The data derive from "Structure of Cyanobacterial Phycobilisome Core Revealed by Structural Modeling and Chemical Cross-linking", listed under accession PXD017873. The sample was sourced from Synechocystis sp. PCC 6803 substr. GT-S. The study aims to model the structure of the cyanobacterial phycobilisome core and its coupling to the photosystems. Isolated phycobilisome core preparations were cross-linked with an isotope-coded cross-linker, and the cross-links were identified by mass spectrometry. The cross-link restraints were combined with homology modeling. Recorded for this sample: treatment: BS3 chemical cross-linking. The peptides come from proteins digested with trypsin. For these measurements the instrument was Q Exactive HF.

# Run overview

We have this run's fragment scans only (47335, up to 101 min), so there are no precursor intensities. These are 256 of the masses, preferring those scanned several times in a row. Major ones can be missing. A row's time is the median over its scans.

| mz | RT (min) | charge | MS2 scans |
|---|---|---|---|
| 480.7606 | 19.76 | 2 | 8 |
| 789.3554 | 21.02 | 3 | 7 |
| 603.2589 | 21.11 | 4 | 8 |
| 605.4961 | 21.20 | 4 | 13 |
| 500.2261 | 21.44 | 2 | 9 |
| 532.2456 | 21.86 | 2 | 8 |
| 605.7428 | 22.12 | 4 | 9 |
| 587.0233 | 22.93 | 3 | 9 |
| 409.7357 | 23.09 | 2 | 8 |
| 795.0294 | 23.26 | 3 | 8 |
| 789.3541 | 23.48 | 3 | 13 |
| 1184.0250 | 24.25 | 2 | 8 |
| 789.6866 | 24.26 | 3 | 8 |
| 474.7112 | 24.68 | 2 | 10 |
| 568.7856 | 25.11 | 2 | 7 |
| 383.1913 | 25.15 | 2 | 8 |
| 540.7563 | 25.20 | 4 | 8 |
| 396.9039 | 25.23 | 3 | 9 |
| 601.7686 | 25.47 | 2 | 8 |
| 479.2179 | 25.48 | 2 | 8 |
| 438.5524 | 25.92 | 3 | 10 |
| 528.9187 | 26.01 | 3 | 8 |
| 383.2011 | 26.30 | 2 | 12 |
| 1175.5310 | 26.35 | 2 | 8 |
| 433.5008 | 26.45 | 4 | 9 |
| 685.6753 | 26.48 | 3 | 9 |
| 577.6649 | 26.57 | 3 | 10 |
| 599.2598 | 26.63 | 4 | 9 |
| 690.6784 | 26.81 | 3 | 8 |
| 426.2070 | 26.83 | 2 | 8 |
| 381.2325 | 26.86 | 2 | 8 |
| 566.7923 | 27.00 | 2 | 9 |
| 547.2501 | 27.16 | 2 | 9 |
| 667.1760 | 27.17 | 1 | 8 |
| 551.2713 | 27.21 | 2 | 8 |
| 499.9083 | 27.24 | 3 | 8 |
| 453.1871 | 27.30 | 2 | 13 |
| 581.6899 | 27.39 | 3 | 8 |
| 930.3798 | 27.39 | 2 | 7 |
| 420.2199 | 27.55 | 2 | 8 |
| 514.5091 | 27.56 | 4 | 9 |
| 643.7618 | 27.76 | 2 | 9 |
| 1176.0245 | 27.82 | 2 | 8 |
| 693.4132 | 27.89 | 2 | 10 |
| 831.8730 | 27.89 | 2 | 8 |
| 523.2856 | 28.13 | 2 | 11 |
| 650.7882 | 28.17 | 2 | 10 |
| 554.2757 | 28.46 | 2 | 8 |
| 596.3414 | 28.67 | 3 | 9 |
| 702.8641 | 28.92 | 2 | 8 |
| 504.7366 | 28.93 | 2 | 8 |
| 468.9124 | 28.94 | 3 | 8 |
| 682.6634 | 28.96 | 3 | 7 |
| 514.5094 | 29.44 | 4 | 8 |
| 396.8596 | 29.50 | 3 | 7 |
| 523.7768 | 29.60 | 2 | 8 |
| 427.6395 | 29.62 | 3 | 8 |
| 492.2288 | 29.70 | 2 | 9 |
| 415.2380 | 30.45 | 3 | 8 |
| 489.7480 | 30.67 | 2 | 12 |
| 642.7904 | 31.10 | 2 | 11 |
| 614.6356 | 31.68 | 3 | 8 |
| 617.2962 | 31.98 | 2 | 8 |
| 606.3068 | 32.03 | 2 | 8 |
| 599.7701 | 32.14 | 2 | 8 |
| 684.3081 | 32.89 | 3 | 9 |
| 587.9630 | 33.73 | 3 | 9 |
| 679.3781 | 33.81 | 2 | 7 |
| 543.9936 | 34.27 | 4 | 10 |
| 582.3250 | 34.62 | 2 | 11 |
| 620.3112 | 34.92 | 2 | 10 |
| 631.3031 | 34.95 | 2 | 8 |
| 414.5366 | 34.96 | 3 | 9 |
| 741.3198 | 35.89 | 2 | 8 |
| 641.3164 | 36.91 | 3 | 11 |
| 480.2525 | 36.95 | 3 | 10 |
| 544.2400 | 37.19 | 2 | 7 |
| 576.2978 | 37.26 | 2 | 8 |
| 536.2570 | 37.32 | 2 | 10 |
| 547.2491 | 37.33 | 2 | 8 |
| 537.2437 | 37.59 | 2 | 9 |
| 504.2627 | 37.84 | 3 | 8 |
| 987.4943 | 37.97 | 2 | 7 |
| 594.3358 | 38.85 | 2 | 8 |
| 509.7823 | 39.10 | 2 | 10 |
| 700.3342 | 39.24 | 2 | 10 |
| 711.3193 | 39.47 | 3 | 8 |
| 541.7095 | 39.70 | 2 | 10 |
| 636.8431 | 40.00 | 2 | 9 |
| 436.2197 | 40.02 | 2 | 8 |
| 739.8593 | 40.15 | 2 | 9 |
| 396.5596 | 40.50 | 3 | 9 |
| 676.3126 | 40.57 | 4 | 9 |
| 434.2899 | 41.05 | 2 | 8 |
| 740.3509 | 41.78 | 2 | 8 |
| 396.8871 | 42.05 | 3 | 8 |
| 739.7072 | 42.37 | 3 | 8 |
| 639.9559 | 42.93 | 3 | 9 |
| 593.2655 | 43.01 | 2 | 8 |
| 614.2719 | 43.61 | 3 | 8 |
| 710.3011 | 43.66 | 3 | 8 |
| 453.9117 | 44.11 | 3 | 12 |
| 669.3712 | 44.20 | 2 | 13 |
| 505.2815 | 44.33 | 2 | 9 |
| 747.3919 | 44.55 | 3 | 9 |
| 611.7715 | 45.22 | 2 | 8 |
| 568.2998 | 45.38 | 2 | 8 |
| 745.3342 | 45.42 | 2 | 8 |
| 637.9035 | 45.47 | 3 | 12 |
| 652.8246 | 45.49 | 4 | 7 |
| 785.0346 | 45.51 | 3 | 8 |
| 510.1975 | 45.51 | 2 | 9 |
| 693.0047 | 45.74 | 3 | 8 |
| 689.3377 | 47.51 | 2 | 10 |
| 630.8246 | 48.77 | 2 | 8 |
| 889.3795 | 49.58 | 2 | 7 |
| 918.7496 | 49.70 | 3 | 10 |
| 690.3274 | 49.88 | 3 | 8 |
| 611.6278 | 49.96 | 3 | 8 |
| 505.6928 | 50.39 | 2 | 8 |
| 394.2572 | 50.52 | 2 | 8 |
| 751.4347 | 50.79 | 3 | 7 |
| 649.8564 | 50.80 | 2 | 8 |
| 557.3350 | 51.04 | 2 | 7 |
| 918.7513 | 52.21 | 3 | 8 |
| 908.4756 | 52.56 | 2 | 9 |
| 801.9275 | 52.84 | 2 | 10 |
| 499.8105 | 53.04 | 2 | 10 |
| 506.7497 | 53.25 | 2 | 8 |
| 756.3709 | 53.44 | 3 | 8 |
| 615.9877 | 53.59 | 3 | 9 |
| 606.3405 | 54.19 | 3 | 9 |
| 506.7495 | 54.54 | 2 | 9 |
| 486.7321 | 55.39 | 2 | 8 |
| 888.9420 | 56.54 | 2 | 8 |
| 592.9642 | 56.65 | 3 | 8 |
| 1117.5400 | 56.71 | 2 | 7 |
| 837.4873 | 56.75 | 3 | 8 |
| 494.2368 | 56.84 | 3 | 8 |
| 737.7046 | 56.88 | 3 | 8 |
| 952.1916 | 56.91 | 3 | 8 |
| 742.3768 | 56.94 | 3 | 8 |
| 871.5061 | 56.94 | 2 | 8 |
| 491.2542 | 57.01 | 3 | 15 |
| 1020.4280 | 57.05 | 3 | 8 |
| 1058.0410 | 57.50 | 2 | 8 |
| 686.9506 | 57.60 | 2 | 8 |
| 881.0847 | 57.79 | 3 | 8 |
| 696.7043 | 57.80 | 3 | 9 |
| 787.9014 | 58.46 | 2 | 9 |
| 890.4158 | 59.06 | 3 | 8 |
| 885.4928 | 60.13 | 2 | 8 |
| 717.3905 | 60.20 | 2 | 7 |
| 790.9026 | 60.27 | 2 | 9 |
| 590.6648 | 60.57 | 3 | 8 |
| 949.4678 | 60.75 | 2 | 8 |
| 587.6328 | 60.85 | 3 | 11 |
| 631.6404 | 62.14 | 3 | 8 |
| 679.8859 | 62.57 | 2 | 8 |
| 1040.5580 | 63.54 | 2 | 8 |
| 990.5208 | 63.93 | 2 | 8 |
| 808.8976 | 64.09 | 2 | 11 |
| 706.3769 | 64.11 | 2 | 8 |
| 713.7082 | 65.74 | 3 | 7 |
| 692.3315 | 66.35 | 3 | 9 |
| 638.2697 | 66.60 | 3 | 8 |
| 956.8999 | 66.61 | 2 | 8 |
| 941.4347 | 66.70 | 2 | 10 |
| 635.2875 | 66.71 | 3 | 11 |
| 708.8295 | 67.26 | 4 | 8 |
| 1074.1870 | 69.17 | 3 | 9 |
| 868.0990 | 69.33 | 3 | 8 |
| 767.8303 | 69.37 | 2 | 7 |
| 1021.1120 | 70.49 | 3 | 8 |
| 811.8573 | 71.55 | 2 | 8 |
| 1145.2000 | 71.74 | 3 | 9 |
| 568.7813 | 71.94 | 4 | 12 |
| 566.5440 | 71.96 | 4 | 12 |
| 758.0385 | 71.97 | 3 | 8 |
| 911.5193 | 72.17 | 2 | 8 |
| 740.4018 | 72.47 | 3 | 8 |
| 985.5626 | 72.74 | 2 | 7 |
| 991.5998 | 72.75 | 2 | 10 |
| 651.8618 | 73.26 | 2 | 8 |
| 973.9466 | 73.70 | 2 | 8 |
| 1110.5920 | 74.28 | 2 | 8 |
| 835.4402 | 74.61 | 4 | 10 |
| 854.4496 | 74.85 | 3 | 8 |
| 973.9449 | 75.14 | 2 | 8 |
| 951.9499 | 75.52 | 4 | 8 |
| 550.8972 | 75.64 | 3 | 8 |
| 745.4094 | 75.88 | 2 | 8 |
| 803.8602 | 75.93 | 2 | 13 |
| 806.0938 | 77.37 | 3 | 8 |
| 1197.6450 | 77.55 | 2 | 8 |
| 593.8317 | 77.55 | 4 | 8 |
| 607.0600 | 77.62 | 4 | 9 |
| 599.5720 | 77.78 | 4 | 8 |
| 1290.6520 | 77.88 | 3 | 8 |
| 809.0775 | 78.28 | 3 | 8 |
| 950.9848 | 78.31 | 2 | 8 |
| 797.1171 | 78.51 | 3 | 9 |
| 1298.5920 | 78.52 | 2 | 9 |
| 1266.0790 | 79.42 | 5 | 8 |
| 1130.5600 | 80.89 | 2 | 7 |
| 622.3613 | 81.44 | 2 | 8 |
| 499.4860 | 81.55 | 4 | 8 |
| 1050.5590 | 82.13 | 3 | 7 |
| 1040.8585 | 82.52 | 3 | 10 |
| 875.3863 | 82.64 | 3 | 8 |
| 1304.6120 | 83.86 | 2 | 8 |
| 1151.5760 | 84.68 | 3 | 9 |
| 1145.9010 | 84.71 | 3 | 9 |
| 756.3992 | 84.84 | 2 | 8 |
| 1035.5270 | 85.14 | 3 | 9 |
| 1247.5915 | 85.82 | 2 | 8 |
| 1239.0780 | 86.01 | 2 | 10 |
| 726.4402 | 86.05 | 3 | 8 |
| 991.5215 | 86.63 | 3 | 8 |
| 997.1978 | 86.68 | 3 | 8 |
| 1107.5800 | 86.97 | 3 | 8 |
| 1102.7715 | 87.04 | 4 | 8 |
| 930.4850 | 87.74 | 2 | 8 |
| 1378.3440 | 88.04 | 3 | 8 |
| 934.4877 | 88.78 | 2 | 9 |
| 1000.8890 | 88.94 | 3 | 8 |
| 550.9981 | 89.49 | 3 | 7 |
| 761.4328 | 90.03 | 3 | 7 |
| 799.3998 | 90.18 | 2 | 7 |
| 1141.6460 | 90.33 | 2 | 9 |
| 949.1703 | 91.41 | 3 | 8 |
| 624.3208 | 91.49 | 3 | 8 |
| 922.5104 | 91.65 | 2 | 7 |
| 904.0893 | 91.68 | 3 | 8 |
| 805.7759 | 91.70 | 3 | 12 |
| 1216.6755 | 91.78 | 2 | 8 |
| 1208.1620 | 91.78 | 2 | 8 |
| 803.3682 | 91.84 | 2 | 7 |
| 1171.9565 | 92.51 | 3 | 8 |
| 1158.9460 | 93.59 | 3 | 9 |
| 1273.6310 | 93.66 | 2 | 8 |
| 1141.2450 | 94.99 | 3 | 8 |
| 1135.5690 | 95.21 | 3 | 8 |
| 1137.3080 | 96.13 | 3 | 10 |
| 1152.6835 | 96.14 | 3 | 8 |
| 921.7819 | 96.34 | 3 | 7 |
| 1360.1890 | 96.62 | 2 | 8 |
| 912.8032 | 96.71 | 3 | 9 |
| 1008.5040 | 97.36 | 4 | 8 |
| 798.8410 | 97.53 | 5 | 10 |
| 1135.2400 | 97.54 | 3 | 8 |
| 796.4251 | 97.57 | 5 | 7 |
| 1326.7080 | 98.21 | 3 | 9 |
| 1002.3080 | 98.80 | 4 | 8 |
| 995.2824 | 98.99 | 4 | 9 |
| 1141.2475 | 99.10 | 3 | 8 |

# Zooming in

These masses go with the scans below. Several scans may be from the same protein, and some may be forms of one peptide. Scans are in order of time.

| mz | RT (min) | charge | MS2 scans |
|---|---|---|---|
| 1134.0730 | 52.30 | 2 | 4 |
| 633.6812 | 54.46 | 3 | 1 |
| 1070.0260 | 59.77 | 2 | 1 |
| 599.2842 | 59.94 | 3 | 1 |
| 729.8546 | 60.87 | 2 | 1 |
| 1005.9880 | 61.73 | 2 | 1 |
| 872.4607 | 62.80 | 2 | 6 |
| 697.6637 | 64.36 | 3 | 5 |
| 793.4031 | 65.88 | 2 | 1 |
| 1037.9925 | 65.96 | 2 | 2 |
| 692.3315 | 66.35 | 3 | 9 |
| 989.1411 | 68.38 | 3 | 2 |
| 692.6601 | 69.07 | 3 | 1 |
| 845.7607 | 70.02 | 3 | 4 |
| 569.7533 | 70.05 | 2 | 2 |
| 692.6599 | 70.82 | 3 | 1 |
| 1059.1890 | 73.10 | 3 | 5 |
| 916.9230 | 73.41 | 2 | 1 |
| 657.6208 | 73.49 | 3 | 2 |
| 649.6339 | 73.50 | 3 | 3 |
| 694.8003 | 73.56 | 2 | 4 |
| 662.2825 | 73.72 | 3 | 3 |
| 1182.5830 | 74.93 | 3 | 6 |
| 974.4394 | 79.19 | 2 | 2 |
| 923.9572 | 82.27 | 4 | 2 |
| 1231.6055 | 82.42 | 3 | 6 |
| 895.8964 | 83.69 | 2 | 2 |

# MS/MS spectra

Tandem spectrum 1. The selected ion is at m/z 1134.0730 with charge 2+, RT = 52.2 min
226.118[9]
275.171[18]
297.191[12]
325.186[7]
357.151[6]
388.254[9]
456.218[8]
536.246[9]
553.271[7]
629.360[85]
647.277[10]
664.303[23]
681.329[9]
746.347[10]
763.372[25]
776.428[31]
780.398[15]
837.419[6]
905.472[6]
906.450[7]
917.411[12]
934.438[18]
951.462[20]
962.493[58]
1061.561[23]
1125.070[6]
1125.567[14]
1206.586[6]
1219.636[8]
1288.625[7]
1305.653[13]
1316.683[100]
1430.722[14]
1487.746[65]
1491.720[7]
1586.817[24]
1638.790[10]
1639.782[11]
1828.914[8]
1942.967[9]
ID: GPAVNNQVGNPSAVGEFPGSLGAK [near certain, 99%]
Protein: Phycobiliprotein ApcE (apcE, Q55544)
Matched peaks:
1316.683: y14+
629.360: y7+
1487.746: y16+
962.493: y10+
776.428: y8+
763.372: b8-NH3+
1586.817: y17+
1061.561: y11+
664.303: b7-NH3+
951.462: b10+
934.438: b10-NH3+
275.171: y3+
780.398: b8+
1125.567: precursor-NH3++
1430.722: y15+
1305.653: b14+
297.191: a4+
1639.782: b17+ M+1
1638.790: b17+
536.246: b6-NH3+
226.118: b3+
681.329: b7+
388.254: y4+
1942.967: y20+
1828.914: y19+
1219.636: y13+
456.218: int VNNQ
1491.720: b16+
906.450: y19-NH3++
1288.625: b14-NH3+
325.186: b4+
553.271: b6+
357.151: int NNQ
1206.586: b13+
905.472: y9+
837.419: b9+
1125.070: precursor-H2O++

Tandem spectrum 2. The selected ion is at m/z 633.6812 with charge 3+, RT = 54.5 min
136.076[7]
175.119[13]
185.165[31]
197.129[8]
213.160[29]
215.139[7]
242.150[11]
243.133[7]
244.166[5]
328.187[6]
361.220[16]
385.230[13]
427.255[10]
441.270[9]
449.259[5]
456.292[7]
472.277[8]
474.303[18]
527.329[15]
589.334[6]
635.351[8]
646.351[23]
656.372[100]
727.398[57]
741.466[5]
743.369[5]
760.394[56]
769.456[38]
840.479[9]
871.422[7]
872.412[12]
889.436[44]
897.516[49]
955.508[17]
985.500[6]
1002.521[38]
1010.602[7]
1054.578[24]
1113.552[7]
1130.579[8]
ID: RLSVAEIQLENGDISVR [near certain, 99%]
Protein: Phycobiliprotein ApcE (apcE, Q55544)
Matched peaks:
656.372: b6+
760.394: y7+
897.516: b8+
889.436: y8+
1002.521: y9+
769.456: b7+
646.351: y6+
474.303: y4+
361.220: y3+
527.329: b5+
175.119: y1+
385.230: b7++
872.412: y8-NH3+
242.150: int IQ
1130.579: y10+
215.139: int EI-CO
871.422: y8-H2O+
1010.602: b9+
456.292: b4+
1113.552: y10-NH3+
243.133: int EI
589.334: y5+
985.500: y9-NH3+
741.466: a7+
743.369: y7-NH3+
449.259: b8++

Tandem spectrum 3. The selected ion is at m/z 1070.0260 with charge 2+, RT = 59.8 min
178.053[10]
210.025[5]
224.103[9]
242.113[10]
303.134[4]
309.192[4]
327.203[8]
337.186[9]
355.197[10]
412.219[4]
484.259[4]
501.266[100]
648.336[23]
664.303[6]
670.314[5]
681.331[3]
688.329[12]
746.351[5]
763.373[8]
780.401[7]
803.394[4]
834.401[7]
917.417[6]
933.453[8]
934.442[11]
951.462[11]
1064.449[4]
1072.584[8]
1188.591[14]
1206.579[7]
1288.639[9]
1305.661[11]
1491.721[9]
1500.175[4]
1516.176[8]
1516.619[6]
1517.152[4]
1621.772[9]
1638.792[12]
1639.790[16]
Against scan 1, this peptide measures about 128.09 Da lighter. The peaks in common include scan 1's b7+, b8+, b10+, b13+, b14+, b16+ and b17+. Moved by the same mass: that scan's y7+ to 501.266 (y6+ here), y8+ to 648.336 (y7+ here), y10+ to 834.401 (y9+ here), y14+ to 1188.591 (y13+ here).
ID: GPAVNNQVGNPSAVGEFPGSLGA [very likely, 90%]
Protein: Phycobiliprotein ApcE (apcE, Q55544)
Matched peaks:
501.266: y6+
648.336: y7+
1639.790: b17+ M+1
1188.591: y13+
1638.792: b17+
951.462: b10+
1305.661: b14+
934.442: b10-NH3+
242.113: int PGS
355.197: int PSAV
1491.721: b16+
1621.772: b17-NH3+
224.103: int PGS-H2O
1288.639: b14-NH3+
763.373: b8-NH3+
780.401: b8+
1206.579: b13+
834.401: y9+
664.303: b7-NH3+
412.219: int PSAVG
681.331: b7+

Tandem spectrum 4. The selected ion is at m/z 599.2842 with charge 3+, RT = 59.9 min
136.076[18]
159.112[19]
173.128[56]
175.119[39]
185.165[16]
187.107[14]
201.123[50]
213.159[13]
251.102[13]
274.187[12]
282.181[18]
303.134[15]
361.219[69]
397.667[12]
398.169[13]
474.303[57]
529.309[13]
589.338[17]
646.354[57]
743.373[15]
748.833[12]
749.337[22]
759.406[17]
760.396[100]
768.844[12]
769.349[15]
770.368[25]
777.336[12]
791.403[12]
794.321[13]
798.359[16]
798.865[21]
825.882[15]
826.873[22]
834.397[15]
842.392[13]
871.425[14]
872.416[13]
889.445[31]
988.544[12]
Relative to scan 2, the neutral mass is about 103.19 Da lighter. Recurring here: scan 2's y1+, y3+, y4+, y5+, y6+, y7+ and y8+. Shifted by that mass: that scan's b8+ to 794.321 (b7+ here).
ID: LSVAEIQLENGDISVR plus an iron(III) ion in place of three protons (+52.911 Da), site not determined [very likely, 90%]
Protein: Phycobiliprotein ApcE (apcE, Q55544)
Matched peaks:
760.396: y7+
361.219: y3+
474.303: y4+
646.354: y6+
173.128: a2+
201.123: b2+
175.119: y1+
889.445: y8+
798.865: y14++ M+1
159.112: int SV-CO
282.181: b3-H2O+
589.338: y5+
798.359: y14++
743.373: y7-NH3+
187.107: int SV
871.425: y8-H2O+
872.416: y8-NH3+
794.321: b7+
274.187: y2+
748.833: y13++

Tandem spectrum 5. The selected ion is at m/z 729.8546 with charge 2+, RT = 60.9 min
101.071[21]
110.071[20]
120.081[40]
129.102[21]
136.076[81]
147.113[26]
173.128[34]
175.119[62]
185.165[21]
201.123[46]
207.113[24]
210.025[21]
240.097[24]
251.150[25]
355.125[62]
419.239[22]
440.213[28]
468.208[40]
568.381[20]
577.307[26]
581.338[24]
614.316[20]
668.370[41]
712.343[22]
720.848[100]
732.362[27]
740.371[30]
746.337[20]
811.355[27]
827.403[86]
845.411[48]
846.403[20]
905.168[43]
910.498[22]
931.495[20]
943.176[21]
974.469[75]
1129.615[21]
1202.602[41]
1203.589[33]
ID: QQDLFSYSAPFR [near certain, 99%]
Protein: Phycobiliprotein ApcE (apcE, Q55544)
Matched peaks:
720.848: precursor-H2O++
827.403: y7+
136.076: immonium Y
974.469: y8+
355.125: b3-NH3+
175.119: y1+
468.208: b4-NH3+
120.081: immonium F
740.371: y6+
577.307: y5+
240.097: b2-NH3+
419.239: y3+
101.071: a1+

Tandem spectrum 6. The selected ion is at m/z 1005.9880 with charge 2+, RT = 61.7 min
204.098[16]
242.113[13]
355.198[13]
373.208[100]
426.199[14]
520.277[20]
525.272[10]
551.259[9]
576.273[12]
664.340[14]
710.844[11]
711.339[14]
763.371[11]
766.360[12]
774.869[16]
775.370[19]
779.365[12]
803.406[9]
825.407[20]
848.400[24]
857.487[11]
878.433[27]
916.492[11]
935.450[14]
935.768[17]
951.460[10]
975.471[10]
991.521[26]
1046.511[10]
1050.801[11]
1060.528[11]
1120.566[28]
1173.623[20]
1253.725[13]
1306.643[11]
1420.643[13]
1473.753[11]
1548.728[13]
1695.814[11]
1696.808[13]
ID: GPAVNNQVGNPSAVGEFPGSL [toss-up, 60%]
Protein: Phycobiliprotein ApcE (apcE, Q55544), if the peptide is right
Matched peaks:
373.208: y4+
520.277: y5+
242.113: int PGS
355.198: y4-H2O+
763.371: b8-NH3+
1060.528: y11+
951.460: b10+

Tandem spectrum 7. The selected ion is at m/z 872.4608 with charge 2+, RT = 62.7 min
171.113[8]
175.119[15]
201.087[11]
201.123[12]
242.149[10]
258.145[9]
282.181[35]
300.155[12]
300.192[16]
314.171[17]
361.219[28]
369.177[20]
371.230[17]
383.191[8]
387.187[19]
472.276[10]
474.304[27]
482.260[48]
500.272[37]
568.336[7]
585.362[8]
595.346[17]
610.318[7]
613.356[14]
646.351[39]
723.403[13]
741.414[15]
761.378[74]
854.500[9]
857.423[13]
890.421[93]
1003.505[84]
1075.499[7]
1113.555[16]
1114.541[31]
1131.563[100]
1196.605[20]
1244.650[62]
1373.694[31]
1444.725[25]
Compared with scan 4, this peptide measures about 51.92 Da lighter. Recurring here: scan 4's b2+, y1+, y3+, y4+ and y6+.
ID: LSVAEIQLEN(+0.98)GDISVR [near certain, 99%]
Protein: Phycobiliprotein ApcE (apcE, Q55544)
Matched peaks:
1131.563: y10+
890.421: y8+
1003.505: y9+
761.378: y7+
1244.650: y11+
482.260: b5-H2O+
646.351: y6+
500.272: b5+
282.181: b3-H2O+
1373.694: y12+
1114.541: y10-NH3+
361.219: y3+
474.304: y4+
1444.725: y13+
387.187: int SVAE
314.171: int AEI
371.230: b4+
595.346: b6-H2O+
300.192: b3+
1113.555: y10-H2O+
741.414: b7+
175.119: y1+
613.356: b6+
723.403: b7-H2O+
300.155: int VAE
201.123: b2+
201.087: int AE
472.276: a5+
242.149: int IQ
258.145: int SVA
854.500: b8+
171.113: int VA
585.362: a6+

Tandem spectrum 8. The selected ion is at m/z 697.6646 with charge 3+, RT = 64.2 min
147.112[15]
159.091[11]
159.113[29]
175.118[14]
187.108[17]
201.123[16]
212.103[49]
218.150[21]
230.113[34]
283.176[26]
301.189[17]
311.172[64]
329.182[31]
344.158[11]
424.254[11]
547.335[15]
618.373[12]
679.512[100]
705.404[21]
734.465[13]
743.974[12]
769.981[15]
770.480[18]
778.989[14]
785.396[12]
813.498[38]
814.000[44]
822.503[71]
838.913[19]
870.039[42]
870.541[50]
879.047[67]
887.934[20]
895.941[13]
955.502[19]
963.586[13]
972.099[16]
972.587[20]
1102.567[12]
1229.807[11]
ID: NWGM(+15.99)QQDLFSYSAPFRK [very likely, 85%]
Protein: Phycobiliprotein ApcE (apcE, Q55544)
Matched peaks:
705.404: y6+
955.502: y8+
547.335: y4+
147.112: y1+
785.396: y13-NH3++
1102.567: y9+
618.373: y5+
159.091: immonium W

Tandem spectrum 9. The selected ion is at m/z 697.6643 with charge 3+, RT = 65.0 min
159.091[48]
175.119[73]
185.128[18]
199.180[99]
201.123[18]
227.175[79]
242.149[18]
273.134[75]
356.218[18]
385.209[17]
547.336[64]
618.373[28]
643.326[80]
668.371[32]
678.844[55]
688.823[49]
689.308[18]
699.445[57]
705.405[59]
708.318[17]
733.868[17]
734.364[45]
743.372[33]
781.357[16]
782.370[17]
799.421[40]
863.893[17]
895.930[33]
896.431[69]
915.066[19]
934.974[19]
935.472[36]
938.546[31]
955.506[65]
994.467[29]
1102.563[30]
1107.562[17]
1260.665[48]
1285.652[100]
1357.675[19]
Same precursor as scan 8. Recurring here: that scan's y4+, y5+, y6+, y8+ and y9+.
ID: NWGM(+15.99)QQDLFSYSAPFRK [very likely, 90%]
Protein: Phycobiliprotein ApcE (apcE, Q55544)
Matched peaks:
273.134: a2+
896.431: y15++ M+1
955.506: y8+
547.336: y4+
705.405: y6+
159.091: immonium W
895.930: y15++
1102.563: y9+
618.373: y5+

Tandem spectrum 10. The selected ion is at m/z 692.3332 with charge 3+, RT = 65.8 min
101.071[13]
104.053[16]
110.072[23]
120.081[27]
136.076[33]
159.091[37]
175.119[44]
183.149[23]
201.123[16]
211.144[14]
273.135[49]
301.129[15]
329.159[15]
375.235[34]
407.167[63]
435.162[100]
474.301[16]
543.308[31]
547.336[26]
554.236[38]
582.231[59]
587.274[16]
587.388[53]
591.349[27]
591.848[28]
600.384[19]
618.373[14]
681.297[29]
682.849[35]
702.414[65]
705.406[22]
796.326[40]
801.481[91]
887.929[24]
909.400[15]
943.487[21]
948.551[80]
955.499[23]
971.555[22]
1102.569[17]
Relative to scan 9, this peptide measures about 15.99 Da lighter. The peaks in common include scan 9's y4+, y5+, y6+, y8+ and y9+. Shifted by that mass, divided by the ion's charge: that scan's y15++ to 887.929.
ID: NWGMQQDLFSYSAPFRK [very likely, 90%]
Protein: Phycobiliprotein ApcE (apcE, Q55544)
Matched peaks:
273.135: a2+
159.091: immonium W
136.076: immonium Y
120.081: immonium F
547.336: y4+
887.929: y15++
955.499: y8+
705.406: y6+
1102.569: y9+
104.053: immonium M
301.129: b2+
618.373: y5+
101.071: immonium Q

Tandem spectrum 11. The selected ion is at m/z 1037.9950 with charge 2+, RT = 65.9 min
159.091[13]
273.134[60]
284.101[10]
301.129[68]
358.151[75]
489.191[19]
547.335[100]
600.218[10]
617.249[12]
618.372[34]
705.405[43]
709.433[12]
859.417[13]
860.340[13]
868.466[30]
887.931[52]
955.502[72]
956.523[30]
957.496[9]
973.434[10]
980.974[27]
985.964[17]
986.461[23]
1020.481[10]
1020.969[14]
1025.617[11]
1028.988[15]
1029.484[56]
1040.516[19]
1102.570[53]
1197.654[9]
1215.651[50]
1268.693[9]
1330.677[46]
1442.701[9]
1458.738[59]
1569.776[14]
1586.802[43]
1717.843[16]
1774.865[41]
Same neutral mass as scan 10, at another charge and at about the same time. Recurring here: that scan's b2+, y4+, y5+, y6+, y8+, y9+ and y15++.
ID: NWGMQQDLFSYSAPFRK [near certain, 99%]
Protein: Phycobiliprotein ApcE (apcE, Q55544)
Matched peaks:
547.335: y4+
358.151: b3+
955.502: y8+
301.129: b2+
273.134: a2+
1458.738: y12+
1029.484: precursor-NH3++
1102.570: y9+
887.931: y15++
1215.651: y10+
1330.677: y11+
1586.802: y13+
705.405: y6+
1774.865: y15+
618.372: y5+
868.466: y7+
980.974: y16++
489.191: b4+
1717.843: y14+
1028.988: precursor-H2O++
1569.776: y13-NH3+
859.417: y14++
159.091: immonium W
860.340: b7+
617.249: b5+
284.101: b2-NH3+
600.218: b5-NH3+
1197.654: y10-H2O+

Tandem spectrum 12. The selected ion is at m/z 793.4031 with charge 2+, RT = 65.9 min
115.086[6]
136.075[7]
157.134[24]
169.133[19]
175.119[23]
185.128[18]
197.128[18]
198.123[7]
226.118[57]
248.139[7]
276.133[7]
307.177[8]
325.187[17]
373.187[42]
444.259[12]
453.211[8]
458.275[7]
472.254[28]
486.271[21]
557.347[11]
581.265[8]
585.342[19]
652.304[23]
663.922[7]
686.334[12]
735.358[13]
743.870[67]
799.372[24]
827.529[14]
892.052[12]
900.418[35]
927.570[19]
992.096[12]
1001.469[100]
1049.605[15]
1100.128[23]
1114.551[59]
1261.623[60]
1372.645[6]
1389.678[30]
ID: VPQFITTFAQYDR [near certain, 99%]
Protein: Phycobiliprotein ApcE (apcE, Q55544)
Matched peaks:
1001.469: y8+
743.870: y12++
1261.623: y10+
1114.551: y9+
226.118: int PQ
373.187: int PQF
900.418: y7+
1389.678: y11+
472.254: b4+
799.372: y6+
652.304: y5+
175.119: y1+
486.271: int PQFI
169.133: a2+
585.342: b5+
197.128: b2+
325.187: b3+
735.358: y12-NH3++
686.334: y11-H2O++
444.259: a4+
557.347: a5+
453.211: y3+
581.265: y4+
307.177: b3-H2O+
276.133: int QF
198.123: int PQ-CO
136.075: immonium Y
248.139: int QF-CO
1372.645: y11-NH3+

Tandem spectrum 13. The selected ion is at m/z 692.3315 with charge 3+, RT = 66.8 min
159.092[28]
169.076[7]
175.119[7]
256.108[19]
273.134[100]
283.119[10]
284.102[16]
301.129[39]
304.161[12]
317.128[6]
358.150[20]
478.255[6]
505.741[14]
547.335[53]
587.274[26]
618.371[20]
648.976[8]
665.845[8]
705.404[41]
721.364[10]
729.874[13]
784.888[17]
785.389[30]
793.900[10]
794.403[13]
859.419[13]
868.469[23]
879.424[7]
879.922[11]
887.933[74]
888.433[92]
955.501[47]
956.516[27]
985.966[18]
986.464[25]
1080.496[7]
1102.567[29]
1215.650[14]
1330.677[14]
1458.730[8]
Same neutral mass as scan 11, in a different charge state. The peaks in common include that scan's y7+, y8+, y9+, y10+, y11+, y12+, y14++ and y15++.
ID: NWGMQQDLFSYSAPFRK [near certain, 99%]
Protein: Phycobiliprotein ApcE (apcE, Q55544)
Matched peaks:
273.134: a2+
888.433: y15++ M+1
887.933: y15++
547.335: y4+
955.501: y8+
705.404: y6+
301.129: b2+
785.389: y13-NH3++
1102.567: y9+
159.092: immonium W
868.469: y7+
358.150: b3+
618.371: y5+
784.888: y13-H2O++
284.102: b2-NH3+
1215.650: y10+
1330.677: y11+
729.874: y12++
794.403: y13++ M+1
859.419: y14++
879.922: y15-NH3++ M+1
721.364: y12-NH3++
793.900: y13++
283.119: b2-H2O+
1458.730: y12+
665.845: y11++
879.424: y15-NH3++
317.128: int GMQ
478.255: y8++

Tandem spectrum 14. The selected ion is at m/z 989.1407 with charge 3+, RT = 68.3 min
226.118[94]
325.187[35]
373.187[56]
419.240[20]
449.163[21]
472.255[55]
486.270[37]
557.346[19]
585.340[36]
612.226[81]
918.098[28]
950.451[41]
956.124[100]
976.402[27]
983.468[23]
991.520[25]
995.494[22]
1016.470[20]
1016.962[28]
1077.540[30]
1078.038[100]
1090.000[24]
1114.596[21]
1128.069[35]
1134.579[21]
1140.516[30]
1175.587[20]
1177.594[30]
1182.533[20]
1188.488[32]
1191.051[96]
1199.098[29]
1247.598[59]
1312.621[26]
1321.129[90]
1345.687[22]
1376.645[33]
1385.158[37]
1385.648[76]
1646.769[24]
Against scan 12, the neutral mass is about 1379.61 Da heavier. Shared peaks include that scan's b3+, b4+ and b5+.
ID: VPQFITTFAQYDRPLPDQHVYGSGND [very likely, 90%]
Protein: Phycobiliprotein ApcE (apcE, Q55544)
Matched peaks:
956.124: y25+++
1191.051: y21++
226.118: int PQ
1321.129: y23++
612.226: y6+
1385.648: y24++ M+1
1247.598: y22++
373.187: int PQF
472.255: b4+
486.270: int PQFI
1385.158: y24++
585.340: b5+
325.187: b3+
1128.069: b19++
1376.645: y24-NH3++
1188.488: y11+
1140.516: y20++
1177.594: b20++
976.402: y9+
1312.621: y23-NH3++
1090.000: y19++
983.468: precursor-NH3+++
995.494: b17++
449.163: y5+
1182.533: y21-NH3++
1016.470: y18++
557.346: a5+

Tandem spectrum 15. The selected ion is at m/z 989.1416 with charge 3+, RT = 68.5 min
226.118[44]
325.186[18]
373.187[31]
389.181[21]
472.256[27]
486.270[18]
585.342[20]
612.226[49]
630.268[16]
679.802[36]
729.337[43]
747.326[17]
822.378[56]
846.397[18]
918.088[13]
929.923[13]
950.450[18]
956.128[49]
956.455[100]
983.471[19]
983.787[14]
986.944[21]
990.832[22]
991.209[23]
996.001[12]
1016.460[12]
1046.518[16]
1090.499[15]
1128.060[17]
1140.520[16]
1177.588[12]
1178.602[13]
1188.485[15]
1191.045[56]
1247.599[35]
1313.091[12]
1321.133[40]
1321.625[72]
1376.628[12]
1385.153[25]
Same precursor as scan 14 and at about the same time. Recurring here: that scan's y6+, y11+, y18++, y20++, y21++, y22++, y23++ and y24++.
ID: VPQFITTFAQYDRPLPDQHVYGSGND [very likely, 90%]
Protein: Phycobiliprotein ApcE (apcE, Q55544)
Matched peaks:
1321.625: y23++ M+1
1191.045: y21++
612.226: y6+
1321.133: y23++
1247.599: y22++
373.187: int PQF
472.256: b4+
1385.153: y24++
585.342: b5+
983.471: precursor-NH3+++
325.186: b3+
486.270: int PQFI
1128.060: b19++
1140.520: y20++
1188.485: y11+
1376.628: y24-NH3++
1177.588: b20++
1016.460: y18++

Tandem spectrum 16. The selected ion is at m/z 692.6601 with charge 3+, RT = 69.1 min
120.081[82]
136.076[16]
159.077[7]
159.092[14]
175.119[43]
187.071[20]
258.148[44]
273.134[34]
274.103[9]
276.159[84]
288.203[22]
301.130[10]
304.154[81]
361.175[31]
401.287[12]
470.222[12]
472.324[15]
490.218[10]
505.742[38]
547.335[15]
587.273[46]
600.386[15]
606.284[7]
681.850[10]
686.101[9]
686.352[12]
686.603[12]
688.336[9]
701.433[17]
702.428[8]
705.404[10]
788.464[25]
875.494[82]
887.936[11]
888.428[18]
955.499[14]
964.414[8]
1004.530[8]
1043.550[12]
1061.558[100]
ID: NWGMQQ(+0.98)DLFSYSAPFRK [long shot, 35%] / NWGMQ(+0.98)QDLFSYSAPFRK [long shot, 30%]
Same sequence; the site is what is uncertain.
Protein: Phycobiliprotein ApcE (apcE, Q55544), if the peptide is right
Matched peaks under the best match:
120.081: immonium F
273.134: a2+
888.428: y15++
136.076: immonium Y
547.335: y4+
955.499: y8+
159.092: immonium W
705.404: y6+
301.130: b2+

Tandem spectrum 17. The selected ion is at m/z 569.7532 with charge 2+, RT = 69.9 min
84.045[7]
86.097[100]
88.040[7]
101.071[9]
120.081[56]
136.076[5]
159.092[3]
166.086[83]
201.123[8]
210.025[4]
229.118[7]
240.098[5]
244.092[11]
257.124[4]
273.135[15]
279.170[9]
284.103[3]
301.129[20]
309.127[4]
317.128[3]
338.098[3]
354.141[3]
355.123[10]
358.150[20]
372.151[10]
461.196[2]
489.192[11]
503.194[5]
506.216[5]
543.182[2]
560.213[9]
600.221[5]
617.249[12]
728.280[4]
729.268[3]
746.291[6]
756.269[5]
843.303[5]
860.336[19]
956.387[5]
Compared with scan 13, the neutral mass is about 936.48 Da lighter. Recurring here: scan 13's b2+ and b3+. Shifted by that mass: scan 13's y9+ to 166.086 (y1+ here), y10+ to 279.170 (y2+ here).
ID: NWGMQQDLF [near certain, 99%]
Protein: Phycobiliprotein ApcE (apcE, Q55544)
Matched peaks:
86.097: immonium L/I
166.086: y1+
120.081: immonium F
358.150: b3+
301.129: b2+
860.336: b7+
273.135: a2+
617.249: b5+
489.192: b4+
244.092: int QD
372.151: int QQD
101.071: immonium Q
279.170: y2+
201.123: int DL-CO
84.045: immonium Q-NH3
229.118: int DL
88.040: immonium D
843.303: b7-NH3+
503.194: int MQQD
956.387: b8-NH3+
600.221: b5-NH3+
257.124: int QQ
728.280: b6-NH3+
317.128: int GMQ
284.103: b2-NH3+
159.092: immonium W
461.196: a4+

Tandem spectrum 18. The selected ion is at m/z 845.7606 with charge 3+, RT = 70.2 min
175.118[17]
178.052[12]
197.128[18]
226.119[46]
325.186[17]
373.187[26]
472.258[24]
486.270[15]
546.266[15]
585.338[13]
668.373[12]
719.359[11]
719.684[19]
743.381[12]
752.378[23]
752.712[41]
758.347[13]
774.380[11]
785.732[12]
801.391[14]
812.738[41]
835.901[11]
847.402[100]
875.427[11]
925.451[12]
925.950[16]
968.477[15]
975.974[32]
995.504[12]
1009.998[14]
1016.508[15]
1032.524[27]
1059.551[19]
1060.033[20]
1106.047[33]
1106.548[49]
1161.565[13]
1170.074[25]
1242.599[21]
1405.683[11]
Compared with scan 14, the neutral mass is about 430.14 Da lighter. The peaks in common include that scan's b3+, b4+, b5+ and b17++. Moved by the same mass, divided by the ion's charge: scan 14's y9+ to 546.266 (y4+ here), y11+ to 758.347 (y6+ here), y18++ to 801.391 (y13++ here), y20++ to 925.451 (y15++ here), y21++ to 975.974 (y16++ here).
ID: VPQFITTFAQYDRPLPDQHVY [near certain, 99%]
Protein: Phycobiliprotein ApcE (apcE, Q55544)
Matched peaks:
1106.548: y18++ M+1
812.738: y20+++
1106.047: y18++
975.974: y16++
1032.524: y17++
373.187: int PQF
1170.074: y19++
472.258: b4+
1059.551: b18++
197.128: b2+
325.186: b3+
925.950: y15++ M+1
546.266: y4+
486.270: int PQFI
968.477: y8+
801.391: y13++
1161.565: y19-NH3++
585.338: b5+
758.347: y6+
925.451: y15++
995.504: b17++
668.373: b6-H2O+

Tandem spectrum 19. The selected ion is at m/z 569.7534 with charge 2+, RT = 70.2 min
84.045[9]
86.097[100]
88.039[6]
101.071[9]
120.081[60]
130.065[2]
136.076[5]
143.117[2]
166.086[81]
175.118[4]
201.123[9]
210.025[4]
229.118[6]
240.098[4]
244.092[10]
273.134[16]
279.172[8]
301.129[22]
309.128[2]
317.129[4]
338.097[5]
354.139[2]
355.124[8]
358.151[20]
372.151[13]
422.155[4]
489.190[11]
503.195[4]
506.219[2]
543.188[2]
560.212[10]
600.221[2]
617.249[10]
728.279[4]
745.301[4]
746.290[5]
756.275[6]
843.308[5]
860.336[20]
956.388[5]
The same precursor as scan 17 and at about the same time. The peaks in common include that scan's b2+, b3+, b4+, b5+, b7+, y1+ and y2+.
ID: NWGMQQDLF [near certain, 99%]
Protein: Phycobiliprotein ApcE (apcE, Q55544)
Matched peaks:
86.097: immonium L/I
166.086: y1+
120.081: immonium F
301.129: b2+
358.151: b3+
860.336: b7+
273.134: a2+
372.151: int QQD
489.190: b4+
244.092: int QD
617.249: b5+
101.071: immonium Q
201.123: int DL-CO
84.045: immonium Q-NH3
279.172: y2+
229.118: int DL
88.039: immonium D
843.308: b7-NH3+
956.388: b8-NH3+
728.279: b6-NH3+
503.195: int MQQD
317.129: int GMQ
600.221: b5-NH3+

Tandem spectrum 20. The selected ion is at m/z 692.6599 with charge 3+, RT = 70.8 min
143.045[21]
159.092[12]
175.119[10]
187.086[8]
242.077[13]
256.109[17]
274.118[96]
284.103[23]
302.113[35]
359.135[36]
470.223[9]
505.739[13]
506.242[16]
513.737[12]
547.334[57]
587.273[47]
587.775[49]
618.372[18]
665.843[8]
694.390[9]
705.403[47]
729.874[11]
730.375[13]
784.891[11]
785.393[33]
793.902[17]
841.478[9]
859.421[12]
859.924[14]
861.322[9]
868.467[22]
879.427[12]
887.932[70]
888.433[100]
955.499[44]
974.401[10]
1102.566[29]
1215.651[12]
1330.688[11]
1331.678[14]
Against scan 10, the neutral mass is about 0.98 Da heavier. Shared peaks include scan 10's y4+, y5+, y6+, y8+, y9+ and y15++. Shifted by that mass: that scan's b2+ to 302.113.
ID: N(+0.98)WGMQQDLFSYSAPFRK [near certain, 98%]
Protein: Phycobiliprotein ApcE (apcE, Q55544)
Matched peaks:
888.433: y15++ M+1
274.118: a2+
887.932: y15++
547.334: y4+
705.403: y6+
955.499: y8+
359.135: b3+
302.113: b2+
785.393: y13-NH3++
1102.566: y9+
284.103: b2-H2O+
868.467: y7+
618.372: y5+
793.902: y13++
859.924: y14++ M+1
730.375: y12++ M+1
859.421: y14++
1215.651: y10+
159.092: immonium W
879.427: y15-NH3++
729.874: y12++
784.891: y13-H2O++
1330.688: y11+
974.401: b8+
861.322: b7+
665.843: y11++

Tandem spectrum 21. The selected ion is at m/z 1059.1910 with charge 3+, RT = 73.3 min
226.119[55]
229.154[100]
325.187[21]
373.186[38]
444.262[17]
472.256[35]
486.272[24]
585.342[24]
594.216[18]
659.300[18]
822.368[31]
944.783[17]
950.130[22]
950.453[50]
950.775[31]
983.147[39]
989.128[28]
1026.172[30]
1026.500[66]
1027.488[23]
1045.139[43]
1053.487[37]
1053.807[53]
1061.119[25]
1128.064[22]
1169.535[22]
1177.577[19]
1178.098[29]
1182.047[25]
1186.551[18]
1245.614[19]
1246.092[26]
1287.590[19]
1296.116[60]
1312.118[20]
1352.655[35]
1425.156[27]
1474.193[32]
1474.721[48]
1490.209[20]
Compared with scan 15, this peptide measures about 210.15 Da heavier. Recurring here: scan 15's b3+, b4+, b5+ and b19++. Shifted by that mass, divided by the ion's charge: scan 15's y6+ to 822.368 (y8+ here), y21++ to 1296.116 (y23++ here), y22++ to 1352.655 (y24++ here), y24++ to 1490.209 (y26++ here).
ID: VPQFITTFAQYDRPLPDQHVYGSGNDPL [very likely, 90%]
Protein: Phycobiliprotein ApcE (apcE, Q55544)
Matched peaks:
229.154: y2+
1026.500: y27+++ M+1
1296.116: y23++
373.186: int PQF
1352.655: y24++
472.256: b4+
1474.193: b26++
822.368: y8+
1026.172: y27+++
486.272: int PQFI
585.342: b5+
1128.064: b19++
1169.535: y11-NH3+
325.187: b3+
1490.209: y26++
1287.590: y23-NH3++
1186.551: y11+
659.300: y7+
444.262: a4+

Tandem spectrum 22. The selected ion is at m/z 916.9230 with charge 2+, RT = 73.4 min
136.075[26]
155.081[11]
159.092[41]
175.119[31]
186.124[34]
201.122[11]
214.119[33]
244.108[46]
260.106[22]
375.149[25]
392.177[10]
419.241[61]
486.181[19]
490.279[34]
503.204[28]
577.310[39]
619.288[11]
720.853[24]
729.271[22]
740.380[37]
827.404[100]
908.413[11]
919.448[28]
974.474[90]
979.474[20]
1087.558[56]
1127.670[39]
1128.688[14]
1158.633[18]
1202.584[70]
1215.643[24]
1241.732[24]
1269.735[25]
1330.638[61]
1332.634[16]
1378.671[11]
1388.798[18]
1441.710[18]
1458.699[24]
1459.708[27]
Against scan 5, the neutral mass is about 374.14 Da heavier. Recurring here: scan 5's y1+, y3+, y5+, y6+, y7+ and y8+.
ID: WGMQQDLFSYSAPFR [near certain, 99%]
Protein: Phycobiliprotein ApcE (apcE, Q55544)
Matched peaks:
827.404: y7+
974.474: y8+
1202.584: y10+
419.241: y3+
1330.638: y11+
1087.558: y9+
244.108: b2+
159.092: immonium W
577.310: y5+
740.380: y6+
490.279: y4+
175.119: y1+
503.204: b4+
1459.708: y12+ M+1
136.075: immonium Y
375.149: b3+
720.853: y12-H2O++
1458.699: y12+
260.106: int MQ
729.271: b6-NH3+
486.181: b4-NH3+
908.413: precursor-NH3++

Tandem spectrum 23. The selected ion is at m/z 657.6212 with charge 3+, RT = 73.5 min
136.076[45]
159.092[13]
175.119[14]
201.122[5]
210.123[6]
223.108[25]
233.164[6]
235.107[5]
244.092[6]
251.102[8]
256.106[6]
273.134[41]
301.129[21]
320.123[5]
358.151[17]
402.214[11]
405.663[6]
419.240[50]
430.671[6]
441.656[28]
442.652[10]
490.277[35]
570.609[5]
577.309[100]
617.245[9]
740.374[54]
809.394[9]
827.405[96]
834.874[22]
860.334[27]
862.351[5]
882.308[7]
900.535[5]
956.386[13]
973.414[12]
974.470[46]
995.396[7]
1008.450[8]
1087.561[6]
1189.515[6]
Relative to scan 11, this peptide measures about 104.13 Da lighter. Recurring here: that scan's b2+, b3+ and b5+.
ID: NWGMQQDLFSYSAPFR with an aluminium ion in place of three protons (+23.958 Da) (unlocalised) [very likely, 90%]
Protein: Phycobiliprotein ApcE (apcE, Q55544)
Matched peaks:
577.309: y5+
827.405: y7+
740.374: y6+
419.240: y3+
974.470: y8+
136.076: immonium Y
273.134: a2+
490.277: y4+
223.108: int SY-CO
301.129: b2+
358.151: b3+
175.119: y1+
159.092: immonium W
402.214: y3-NH3+
617.245: b5+
809.394: y7-H2O+
251.102: int SY
210.123: y3++
1087.561: y9+
235.107: int FS

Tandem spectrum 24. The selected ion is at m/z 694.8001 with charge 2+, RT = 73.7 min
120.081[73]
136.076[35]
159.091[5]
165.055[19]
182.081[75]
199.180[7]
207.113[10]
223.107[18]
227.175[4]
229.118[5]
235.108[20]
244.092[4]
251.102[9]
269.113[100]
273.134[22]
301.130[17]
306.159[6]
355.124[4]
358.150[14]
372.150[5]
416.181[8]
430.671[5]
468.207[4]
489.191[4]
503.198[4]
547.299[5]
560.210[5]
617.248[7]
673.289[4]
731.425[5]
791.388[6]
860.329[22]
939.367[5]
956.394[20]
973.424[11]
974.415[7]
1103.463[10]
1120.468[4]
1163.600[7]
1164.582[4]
Relative to scan 19, the neutral mass is about 250.09 Da heavier. The peaks in common include scan 19's b2+, b3+, b4+, b5+ and b7+. Moved by the same mass: that scan's y1+ to 416.181 (y3+ here).
ID: NWGMQQDLFSY [near certain, 99%]
Protein: Phycobiliprotein ApcE (apcE, Q55544)
Matched peaks:
269.113: y2+
182.081: y1+
120.081: immonium F
136.076: immonium Y
860.329: b7+
273.134: a2+
235.108: int FS
956.394: b8-NH3+
301.130: b2+
358.150: b3+
973.424: b8+
1103.463: b9-NH3+
207.113: int FS-CO
251.102: y2-H2O+
416.181: y3+
617.248: b5+
372.150: int QQD
159.091: immonium W
229.118: int DL
489.191: b4+
244.092: int QD

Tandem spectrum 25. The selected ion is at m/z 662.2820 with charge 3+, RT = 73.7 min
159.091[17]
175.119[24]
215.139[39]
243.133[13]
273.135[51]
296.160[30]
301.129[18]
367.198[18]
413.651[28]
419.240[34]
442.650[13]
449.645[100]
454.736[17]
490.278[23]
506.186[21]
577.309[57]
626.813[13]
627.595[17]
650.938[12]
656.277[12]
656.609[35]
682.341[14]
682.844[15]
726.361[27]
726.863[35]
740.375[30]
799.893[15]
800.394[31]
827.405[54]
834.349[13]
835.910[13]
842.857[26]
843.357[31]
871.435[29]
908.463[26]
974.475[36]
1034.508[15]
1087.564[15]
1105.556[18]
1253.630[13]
Relative to scan 23, the neutral mass is about 13.98 Da heavier. Recurring here: that scan's y1+, y3+, y4+, y5+, y6+, y7+, y8+ and y9+.
ID: NWGMQQDLFSYSAPFR plus a calcium ion in place of two protons (+37.947 Da), site not determined [very likely, 90%]
Protein: Phycobiliprotein ApcE (apcE, Q55544)
Matched peaks:
577.309: y5+
827.405: y7+
273.135: a2+
974.475: y8+
656.609: precursor-NH3+++
419.240: y3+
843.357: y14++ M+1
740.375: y6+
842.857: y14++
175.119: y1+
490.278: y4+
301.129: b2+
159.091: immonium W
1087.564: y9+
834.349: y14-NH3++
656.277: precursor-H2O+++

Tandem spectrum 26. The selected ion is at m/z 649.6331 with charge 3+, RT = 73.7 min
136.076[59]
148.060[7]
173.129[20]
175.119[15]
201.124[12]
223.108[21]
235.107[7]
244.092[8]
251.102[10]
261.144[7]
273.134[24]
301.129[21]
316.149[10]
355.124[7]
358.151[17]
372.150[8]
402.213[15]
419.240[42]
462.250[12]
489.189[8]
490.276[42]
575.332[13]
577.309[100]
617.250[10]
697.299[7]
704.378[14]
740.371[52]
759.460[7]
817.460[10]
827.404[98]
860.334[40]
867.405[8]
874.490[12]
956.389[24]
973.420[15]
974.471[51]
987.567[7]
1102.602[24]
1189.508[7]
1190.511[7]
Relative to scan 23, this peptide measures about 23.96 Da lighter. Recurring here: that scan's b5+, y1+, y3+, y4+, y5+, y6+, y7+ and y8+.
ID: NWGMQQDLFSYSAPFR [near certain, 99%]
Protein: Phycobiliprotein ApcE (apcE, Q55544)
Matched peaks:
577.309: y5+
827.404: y7+
136.076: immonium Y
740.371: y6+
974.471: y8+
490.276: y4+
419.240: y3+
860.334: b7+
273.134: a2+
956.389: b8-NH3+
223.108: int SY-CO
301.129: b2+
358.151: b3+
973.420: b8+
175.119: y1+
402.213: y3-NH3+
617.250: b5+
251.102: int SY
244.092: int QD
372.150: int QQD
489.189: b4+
235.107: int FS
1190.511: b10-H2O+ M+1
1189.508: b10-H2O+

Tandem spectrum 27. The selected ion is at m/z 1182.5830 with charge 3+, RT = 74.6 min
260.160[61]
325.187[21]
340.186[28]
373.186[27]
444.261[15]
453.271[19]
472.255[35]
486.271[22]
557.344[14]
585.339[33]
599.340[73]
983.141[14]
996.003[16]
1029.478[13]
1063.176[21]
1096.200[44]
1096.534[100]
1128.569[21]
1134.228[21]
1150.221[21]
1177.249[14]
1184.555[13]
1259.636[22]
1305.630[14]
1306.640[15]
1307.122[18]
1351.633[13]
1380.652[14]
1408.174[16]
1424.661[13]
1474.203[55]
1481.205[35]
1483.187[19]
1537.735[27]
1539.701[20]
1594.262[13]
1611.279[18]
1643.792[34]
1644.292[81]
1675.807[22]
Compared with scan 21, this peptide measures about 370.18 Da heavier. The peaks in common include scan 21's b3+, b4+, b5+ and b26++. Moved by the same mass, divided by the ion's charge: that scan's y2+ to 599.340 (y5+ here), y7+ to 1029.478 (y10+ here), y23++ to 1481.205 (y26++ here), y24++ to 1537.735 (y27++ here).
ID: VPQFITTFAQYDRPLPDQHVYGSGNDPLEIQ [toss-up, 60%]
Protein: Phycobiliprotein ApcE (apcE, Q55544), if the peptide is right
Matched peaks:
1644.292: b29++ M+1
599.340: y5+
260.160: y2+
1474.203: b26++
472.255: b4+
1481.205: y26++
1643.792: b29++
585.339: b5+
340.186: int PLE
1537.735: y27++
373.186: int PQF
486.271: int PQFI
325.187: b3+
1539.701: y14-NH3+
453.271: int PLEI
1611.279: y28++
1408.174: b25-NH3++
444.261: a4+
557.344: a5+
1029.478: y10+

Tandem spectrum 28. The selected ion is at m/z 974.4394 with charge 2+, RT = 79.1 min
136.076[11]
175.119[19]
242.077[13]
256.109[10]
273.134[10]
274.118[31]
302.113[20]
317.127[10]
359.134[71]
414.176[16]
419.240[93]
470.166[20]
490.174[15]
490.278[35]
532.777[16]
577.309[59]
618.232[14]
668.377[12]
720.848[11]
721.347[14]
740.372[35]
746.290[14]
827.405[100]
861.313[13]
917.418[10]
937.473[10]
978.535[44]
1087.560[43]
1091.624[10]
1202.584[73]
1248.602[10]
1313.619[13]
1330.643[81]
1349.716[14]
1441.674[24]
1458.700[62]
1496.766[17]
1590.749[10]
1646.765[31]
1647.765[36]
Compared with scan 26, this peptide measures about 0.99 Da heavier. Shared peaks include that scan's y1+, y3+, y4+, y5+, y6+ and y7+. Moved by the same mass: scan 26's b2+ to 302.113, b3+ to 359.134, b4+ to 490.174, b5+ to 618.232, b7+ to 861.313.
ID: N(+0.98)WGMQQDLFSYSAPFR [very likely, 95%]
Protein: Phycobiliprotein ApcE (apcE, Q55544)
Matched peaks:
827.405: y7+
419.240: y3+
1330.643: y11+
1202.584: y10+
359.134: b3+
1458.700: y12+
577.309: y5+
1087.560: y9+
1647.765: y14+ M+1
740.372: y6+
490.278: y4+
1646.765: y14+
274.118: a2+
1441.674: y12-NH3+
302.113: b2+
175.119: y1+
490.174: b4+
746.290: b6+
721.347: y12-NH3++
618.232: b5+
1313.619: y11-NH3+
861.313: b7+
136.076: immonium Y
720.848: y12-H2O++
317.127: int GMQ

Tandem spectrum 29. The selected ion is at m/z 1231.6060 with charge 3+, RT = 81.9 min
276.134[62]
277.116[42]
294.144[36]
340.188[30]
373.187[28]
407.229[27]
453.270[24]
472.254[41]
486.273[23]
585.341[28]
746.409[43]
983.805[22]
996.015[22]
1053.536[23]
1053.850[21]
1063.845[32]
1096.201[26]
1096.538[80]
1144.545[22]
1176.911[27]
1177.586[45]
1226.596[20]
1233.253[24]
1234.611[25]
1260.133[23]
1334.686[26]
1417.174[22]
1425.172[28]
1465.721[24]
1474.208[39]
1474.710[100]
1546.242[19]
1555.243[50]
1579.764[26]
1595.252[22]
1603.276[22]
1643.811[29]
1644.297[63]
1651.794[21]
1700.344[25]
Compared with scan 21, this peptide measures about 517.24 Da heavier. Recurring here: that scan's b4+, b5+ and b26++. Moved by the same mass: that scan's y2+ to 746.409 (y6+ here).
ID: VPQFITTFAQYDRPLPDQHVYGSGNDPLEIQF [toss-up, 60%]
Protein: Phycobiliprotein ApcE (apcE, Q55544), if the peptide is right
Matched peaks:
1474.710: b26++ M+1
276.134: y2-H2O+
1177.586: b20++
746.409: y6+
277.116: y2-NH3+
472.254: b4+
1474.208: b26++
294.144: y2+
340.188: int PLE
1643.811: b29++
585.341: b5+
373.187: int PQF
407.229: y3+
1700.344: b30++
453.270: int PLEI
486.273: int PQFI
1546.242: y27-NH3++

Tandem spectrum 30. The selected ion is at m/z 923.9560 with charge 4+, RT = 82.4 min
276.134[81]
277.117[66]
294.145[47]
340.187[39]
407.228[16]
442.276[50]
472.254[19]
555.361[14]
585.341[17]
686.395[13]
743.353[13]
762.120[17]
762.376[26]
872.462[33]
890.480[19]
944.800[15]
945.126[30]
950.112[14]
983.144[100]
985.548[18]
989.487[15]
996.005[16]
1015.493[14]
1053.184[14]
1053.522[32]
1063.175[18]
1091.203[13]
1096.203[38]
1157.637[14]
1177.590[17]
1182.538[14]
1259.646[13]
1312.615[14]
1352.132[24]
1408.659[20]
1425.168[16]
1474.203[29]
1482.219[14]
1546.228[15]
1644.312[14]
Compared with scan 21, this peptide measures about 517.24 Da heavier. The peaks in common include scan 21's b4+, b5+ and b26++.
ID: VPQFITTFAQYDRPLPDQHVYGSGNDPLEIQF [very likely, 90%]
Protein: Phycobiliprotein ApcE (apcE, Q55544)
Matched peaks:
983.144: b26+++
276.134: y2-H2O+
277.117: y2-NH3+
294.145: y2+
340.187: int PLE
1096.203: b29+++
1053.522: b28+++ M+1
1474.203: b26++
472.254: b4+
585.341: b5+
1177.590: b20++
407.228: y3+
1546.228: y27-NH3++
944.800: b25+++
1015.493: b27+++
1053.184: b28+++
686.395: b6+

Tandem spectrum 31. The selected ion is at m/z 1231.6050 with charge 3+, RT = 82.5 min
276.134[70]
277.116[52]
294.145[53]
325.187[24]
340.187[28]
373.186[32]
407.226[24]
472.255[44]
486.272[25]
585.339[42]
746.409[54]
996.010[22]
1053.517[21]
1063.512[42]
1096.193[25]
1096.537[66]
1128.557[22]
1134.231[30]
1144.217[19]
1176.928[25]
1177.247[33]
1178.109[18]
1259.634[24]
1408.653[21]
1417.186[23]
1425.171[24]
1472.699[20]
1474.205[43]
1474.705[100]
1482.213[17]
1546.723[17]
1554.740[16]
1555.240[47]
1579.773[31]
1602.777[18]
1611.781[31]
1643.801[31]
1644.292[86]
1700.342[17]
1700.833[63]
Same neutral mass as scan 30, in a different charge state and at about the same time. The peaks in common include that scan's b4+, b5+, b26++, y2+ and y3+.
ID: VPQFITTFAQYDRPLPDQHVYGSGNDPLEIQF [toss-up, 60%]
Protein: Phycobiliprotein ApcE (apcE, Q55544), if the peptide is right
Matched peaks:
1474.705: b26++ M+1
1644.292: b29++ M+1
276.134: y2-H2O+
1700.833: b30++ M+1
746.409: y6+
294.145: y2+
277.116: y2-NH3+
1555.240: y27++ M+1
472.255: b4+
1474.205: b26++
1063.512: y19++
585.339: b5+
373.186: int PQF
1643.801: b29++
340.187: int PLE
486.272: int PQFI
325.187: b3+
407.226: y3+
1602.777: y28-NH3++
1700.342: b30++
1554.740: y27++

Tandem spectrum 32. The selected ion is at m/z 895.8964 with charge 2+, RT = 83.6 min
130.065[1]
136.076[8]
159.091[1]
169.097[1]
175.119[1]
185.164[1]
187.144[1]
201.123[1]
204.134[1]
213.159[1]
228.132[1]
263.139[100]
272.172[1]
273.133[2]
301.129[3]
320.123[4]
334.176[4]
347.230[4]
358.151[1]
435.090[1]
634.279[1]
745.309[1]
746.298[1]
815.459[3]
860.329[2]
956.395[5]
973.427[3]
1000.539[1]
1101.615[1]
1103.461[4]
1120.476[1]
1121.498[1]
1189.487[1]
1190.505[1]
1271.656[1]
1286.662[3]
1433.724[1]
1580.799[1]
Relative to scan 26, the neutral mass is about 156.10 Da lighter. Recurring here: scan 26's b2+, b3+, b7+ and b8+. Moved by the same mass: scan 26's y3+ to 263.139 (y2+ here), y4+ to 334.176 (y3+ here).
ID: NWGMQQDLFSYSAPF [near certain, 99%]
Protein: Phycobiliprotein ApcE (apcE, Q55544)
Matched peaks:
263.139: y2+
136.076: immonium Y
956.395: b8-NH3+
334.176: y3+
1103.461: b9-NH3+
301.129: b2+
973.427: b8+
860.329: b7+
273.133: a2+
358.151: b3+
159.091: immonium W
169.097: int AP
745.309: b6+

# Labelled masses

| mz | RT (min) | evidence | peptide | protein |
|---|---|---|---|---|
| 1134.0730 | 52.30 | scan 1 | GPAVNNQVGNPSAVGEFPGSLGAK | apcE |
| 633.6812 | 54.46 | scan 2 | RLSVAEIQLENGDISVR | apcE |
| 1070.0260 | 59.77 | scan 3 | GPAVNNQVGNPSAVGEFPGSLGA | apcE |
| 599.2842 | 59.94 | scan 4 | LSVAEIQLENGDISVR with an iron(III) ion in place of three protons (+52.911 Da); the site is not settled | apcE |
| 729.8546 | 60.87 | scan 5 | QQDLFSYSAPFR | apcE |
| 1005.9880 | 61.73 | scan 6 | GPAVNNQVGNPSAVGEFPGSL (uncertain) | apcE, if the peptide is right |
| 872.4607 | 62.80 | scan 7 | LSVAEIQLEN(+0.98)GDISVR | apcE |
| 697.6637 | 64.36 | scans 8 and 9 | NWGM(+15.99)QQDLFSYSAPFRK | apcE |
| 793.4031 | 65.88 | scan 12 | VPQFITTFAQYDR | apcE |
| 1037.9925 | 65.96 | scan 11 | NWGMQQDLFSYSAPFRK | apcE |
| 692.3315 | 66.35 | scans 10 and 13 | NWGMQQDLFSYSAPFRK | apcE |
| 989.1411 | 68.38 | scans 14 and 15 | VPQFITTFAQYDRPLPDQHVYGSGND | apcE |
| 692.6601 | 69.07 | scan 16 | NWGMQQ(+0.98)DLFSYSAPFRK (only a guess) | apcE, if the peptide is right |
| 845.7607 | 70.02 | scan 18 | VPQFITTFAQYDRPLPDQHVY | apcE |
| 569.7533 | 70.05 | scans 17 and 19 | NWGMQQDLF | apcE |
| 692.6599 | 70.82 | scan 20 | N(+0.98)WGMQQDLFSYSAPFRK | apcE |
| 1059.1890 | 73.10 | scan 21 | VPQFITTFAQYDRPLPDQHVYGSGNDPL | apcE |
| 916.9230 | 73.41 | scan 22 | WGMQQDLFSYSAPFR | apcE |
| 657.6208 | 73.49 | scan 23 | NWGMQQDLFSYSAPFR, carrying an aluminium ion in place of three protons (+23.958 Da) at an undetermined site | apcE |
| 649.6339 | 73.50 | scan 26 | NWGMQQDLFSYSAPFR | apcE |
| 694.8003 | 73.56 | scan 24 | NWGMQQDLFSY | apcE |
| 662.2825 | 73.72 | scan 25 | NWGMQQDLFSYSAPFR + a calcium ion in place of two protons (+37.947 Da) (site open) | apcE |
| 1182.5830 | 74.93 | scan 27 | VPQFITTFAQYDRPLPDQHVYGSGNDPLEIQ (uncertain) | apcE, if the peptide is right |
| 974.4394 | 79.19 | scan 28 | N(+0.98)WGMQQDLFSYSAPFR | apcE |
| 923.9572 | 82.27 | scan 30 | VPQFITTFAQYDRPLPDQHVYGSGNDPLEIQF | apcE |
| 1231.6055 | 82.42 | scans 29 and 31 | VPQFITTFAQYDRPLPDQHVYGSGNDPLEIQF (uncertain) | apcE, if the peptide is right |
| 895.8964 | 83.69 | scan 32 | NWGMQQDLFSYSAPF | apcE |

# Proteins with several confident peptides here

- Scans 1, 2, 3, 4, 5, 7, 8, 9, 10, 11, 12, 13, 14, 15, 17, 18, 19, 20, 21, 22, 23, 24, 25, 26, 28, 30 and 32: 16 peptides of Phycobiliprotein ApcE (apcE, Q55544). These scans cover residues 410-458, 488-511 and 560-576 of its 896 residues. Scans 6, 16, 27, 29 and 31 may belong here too.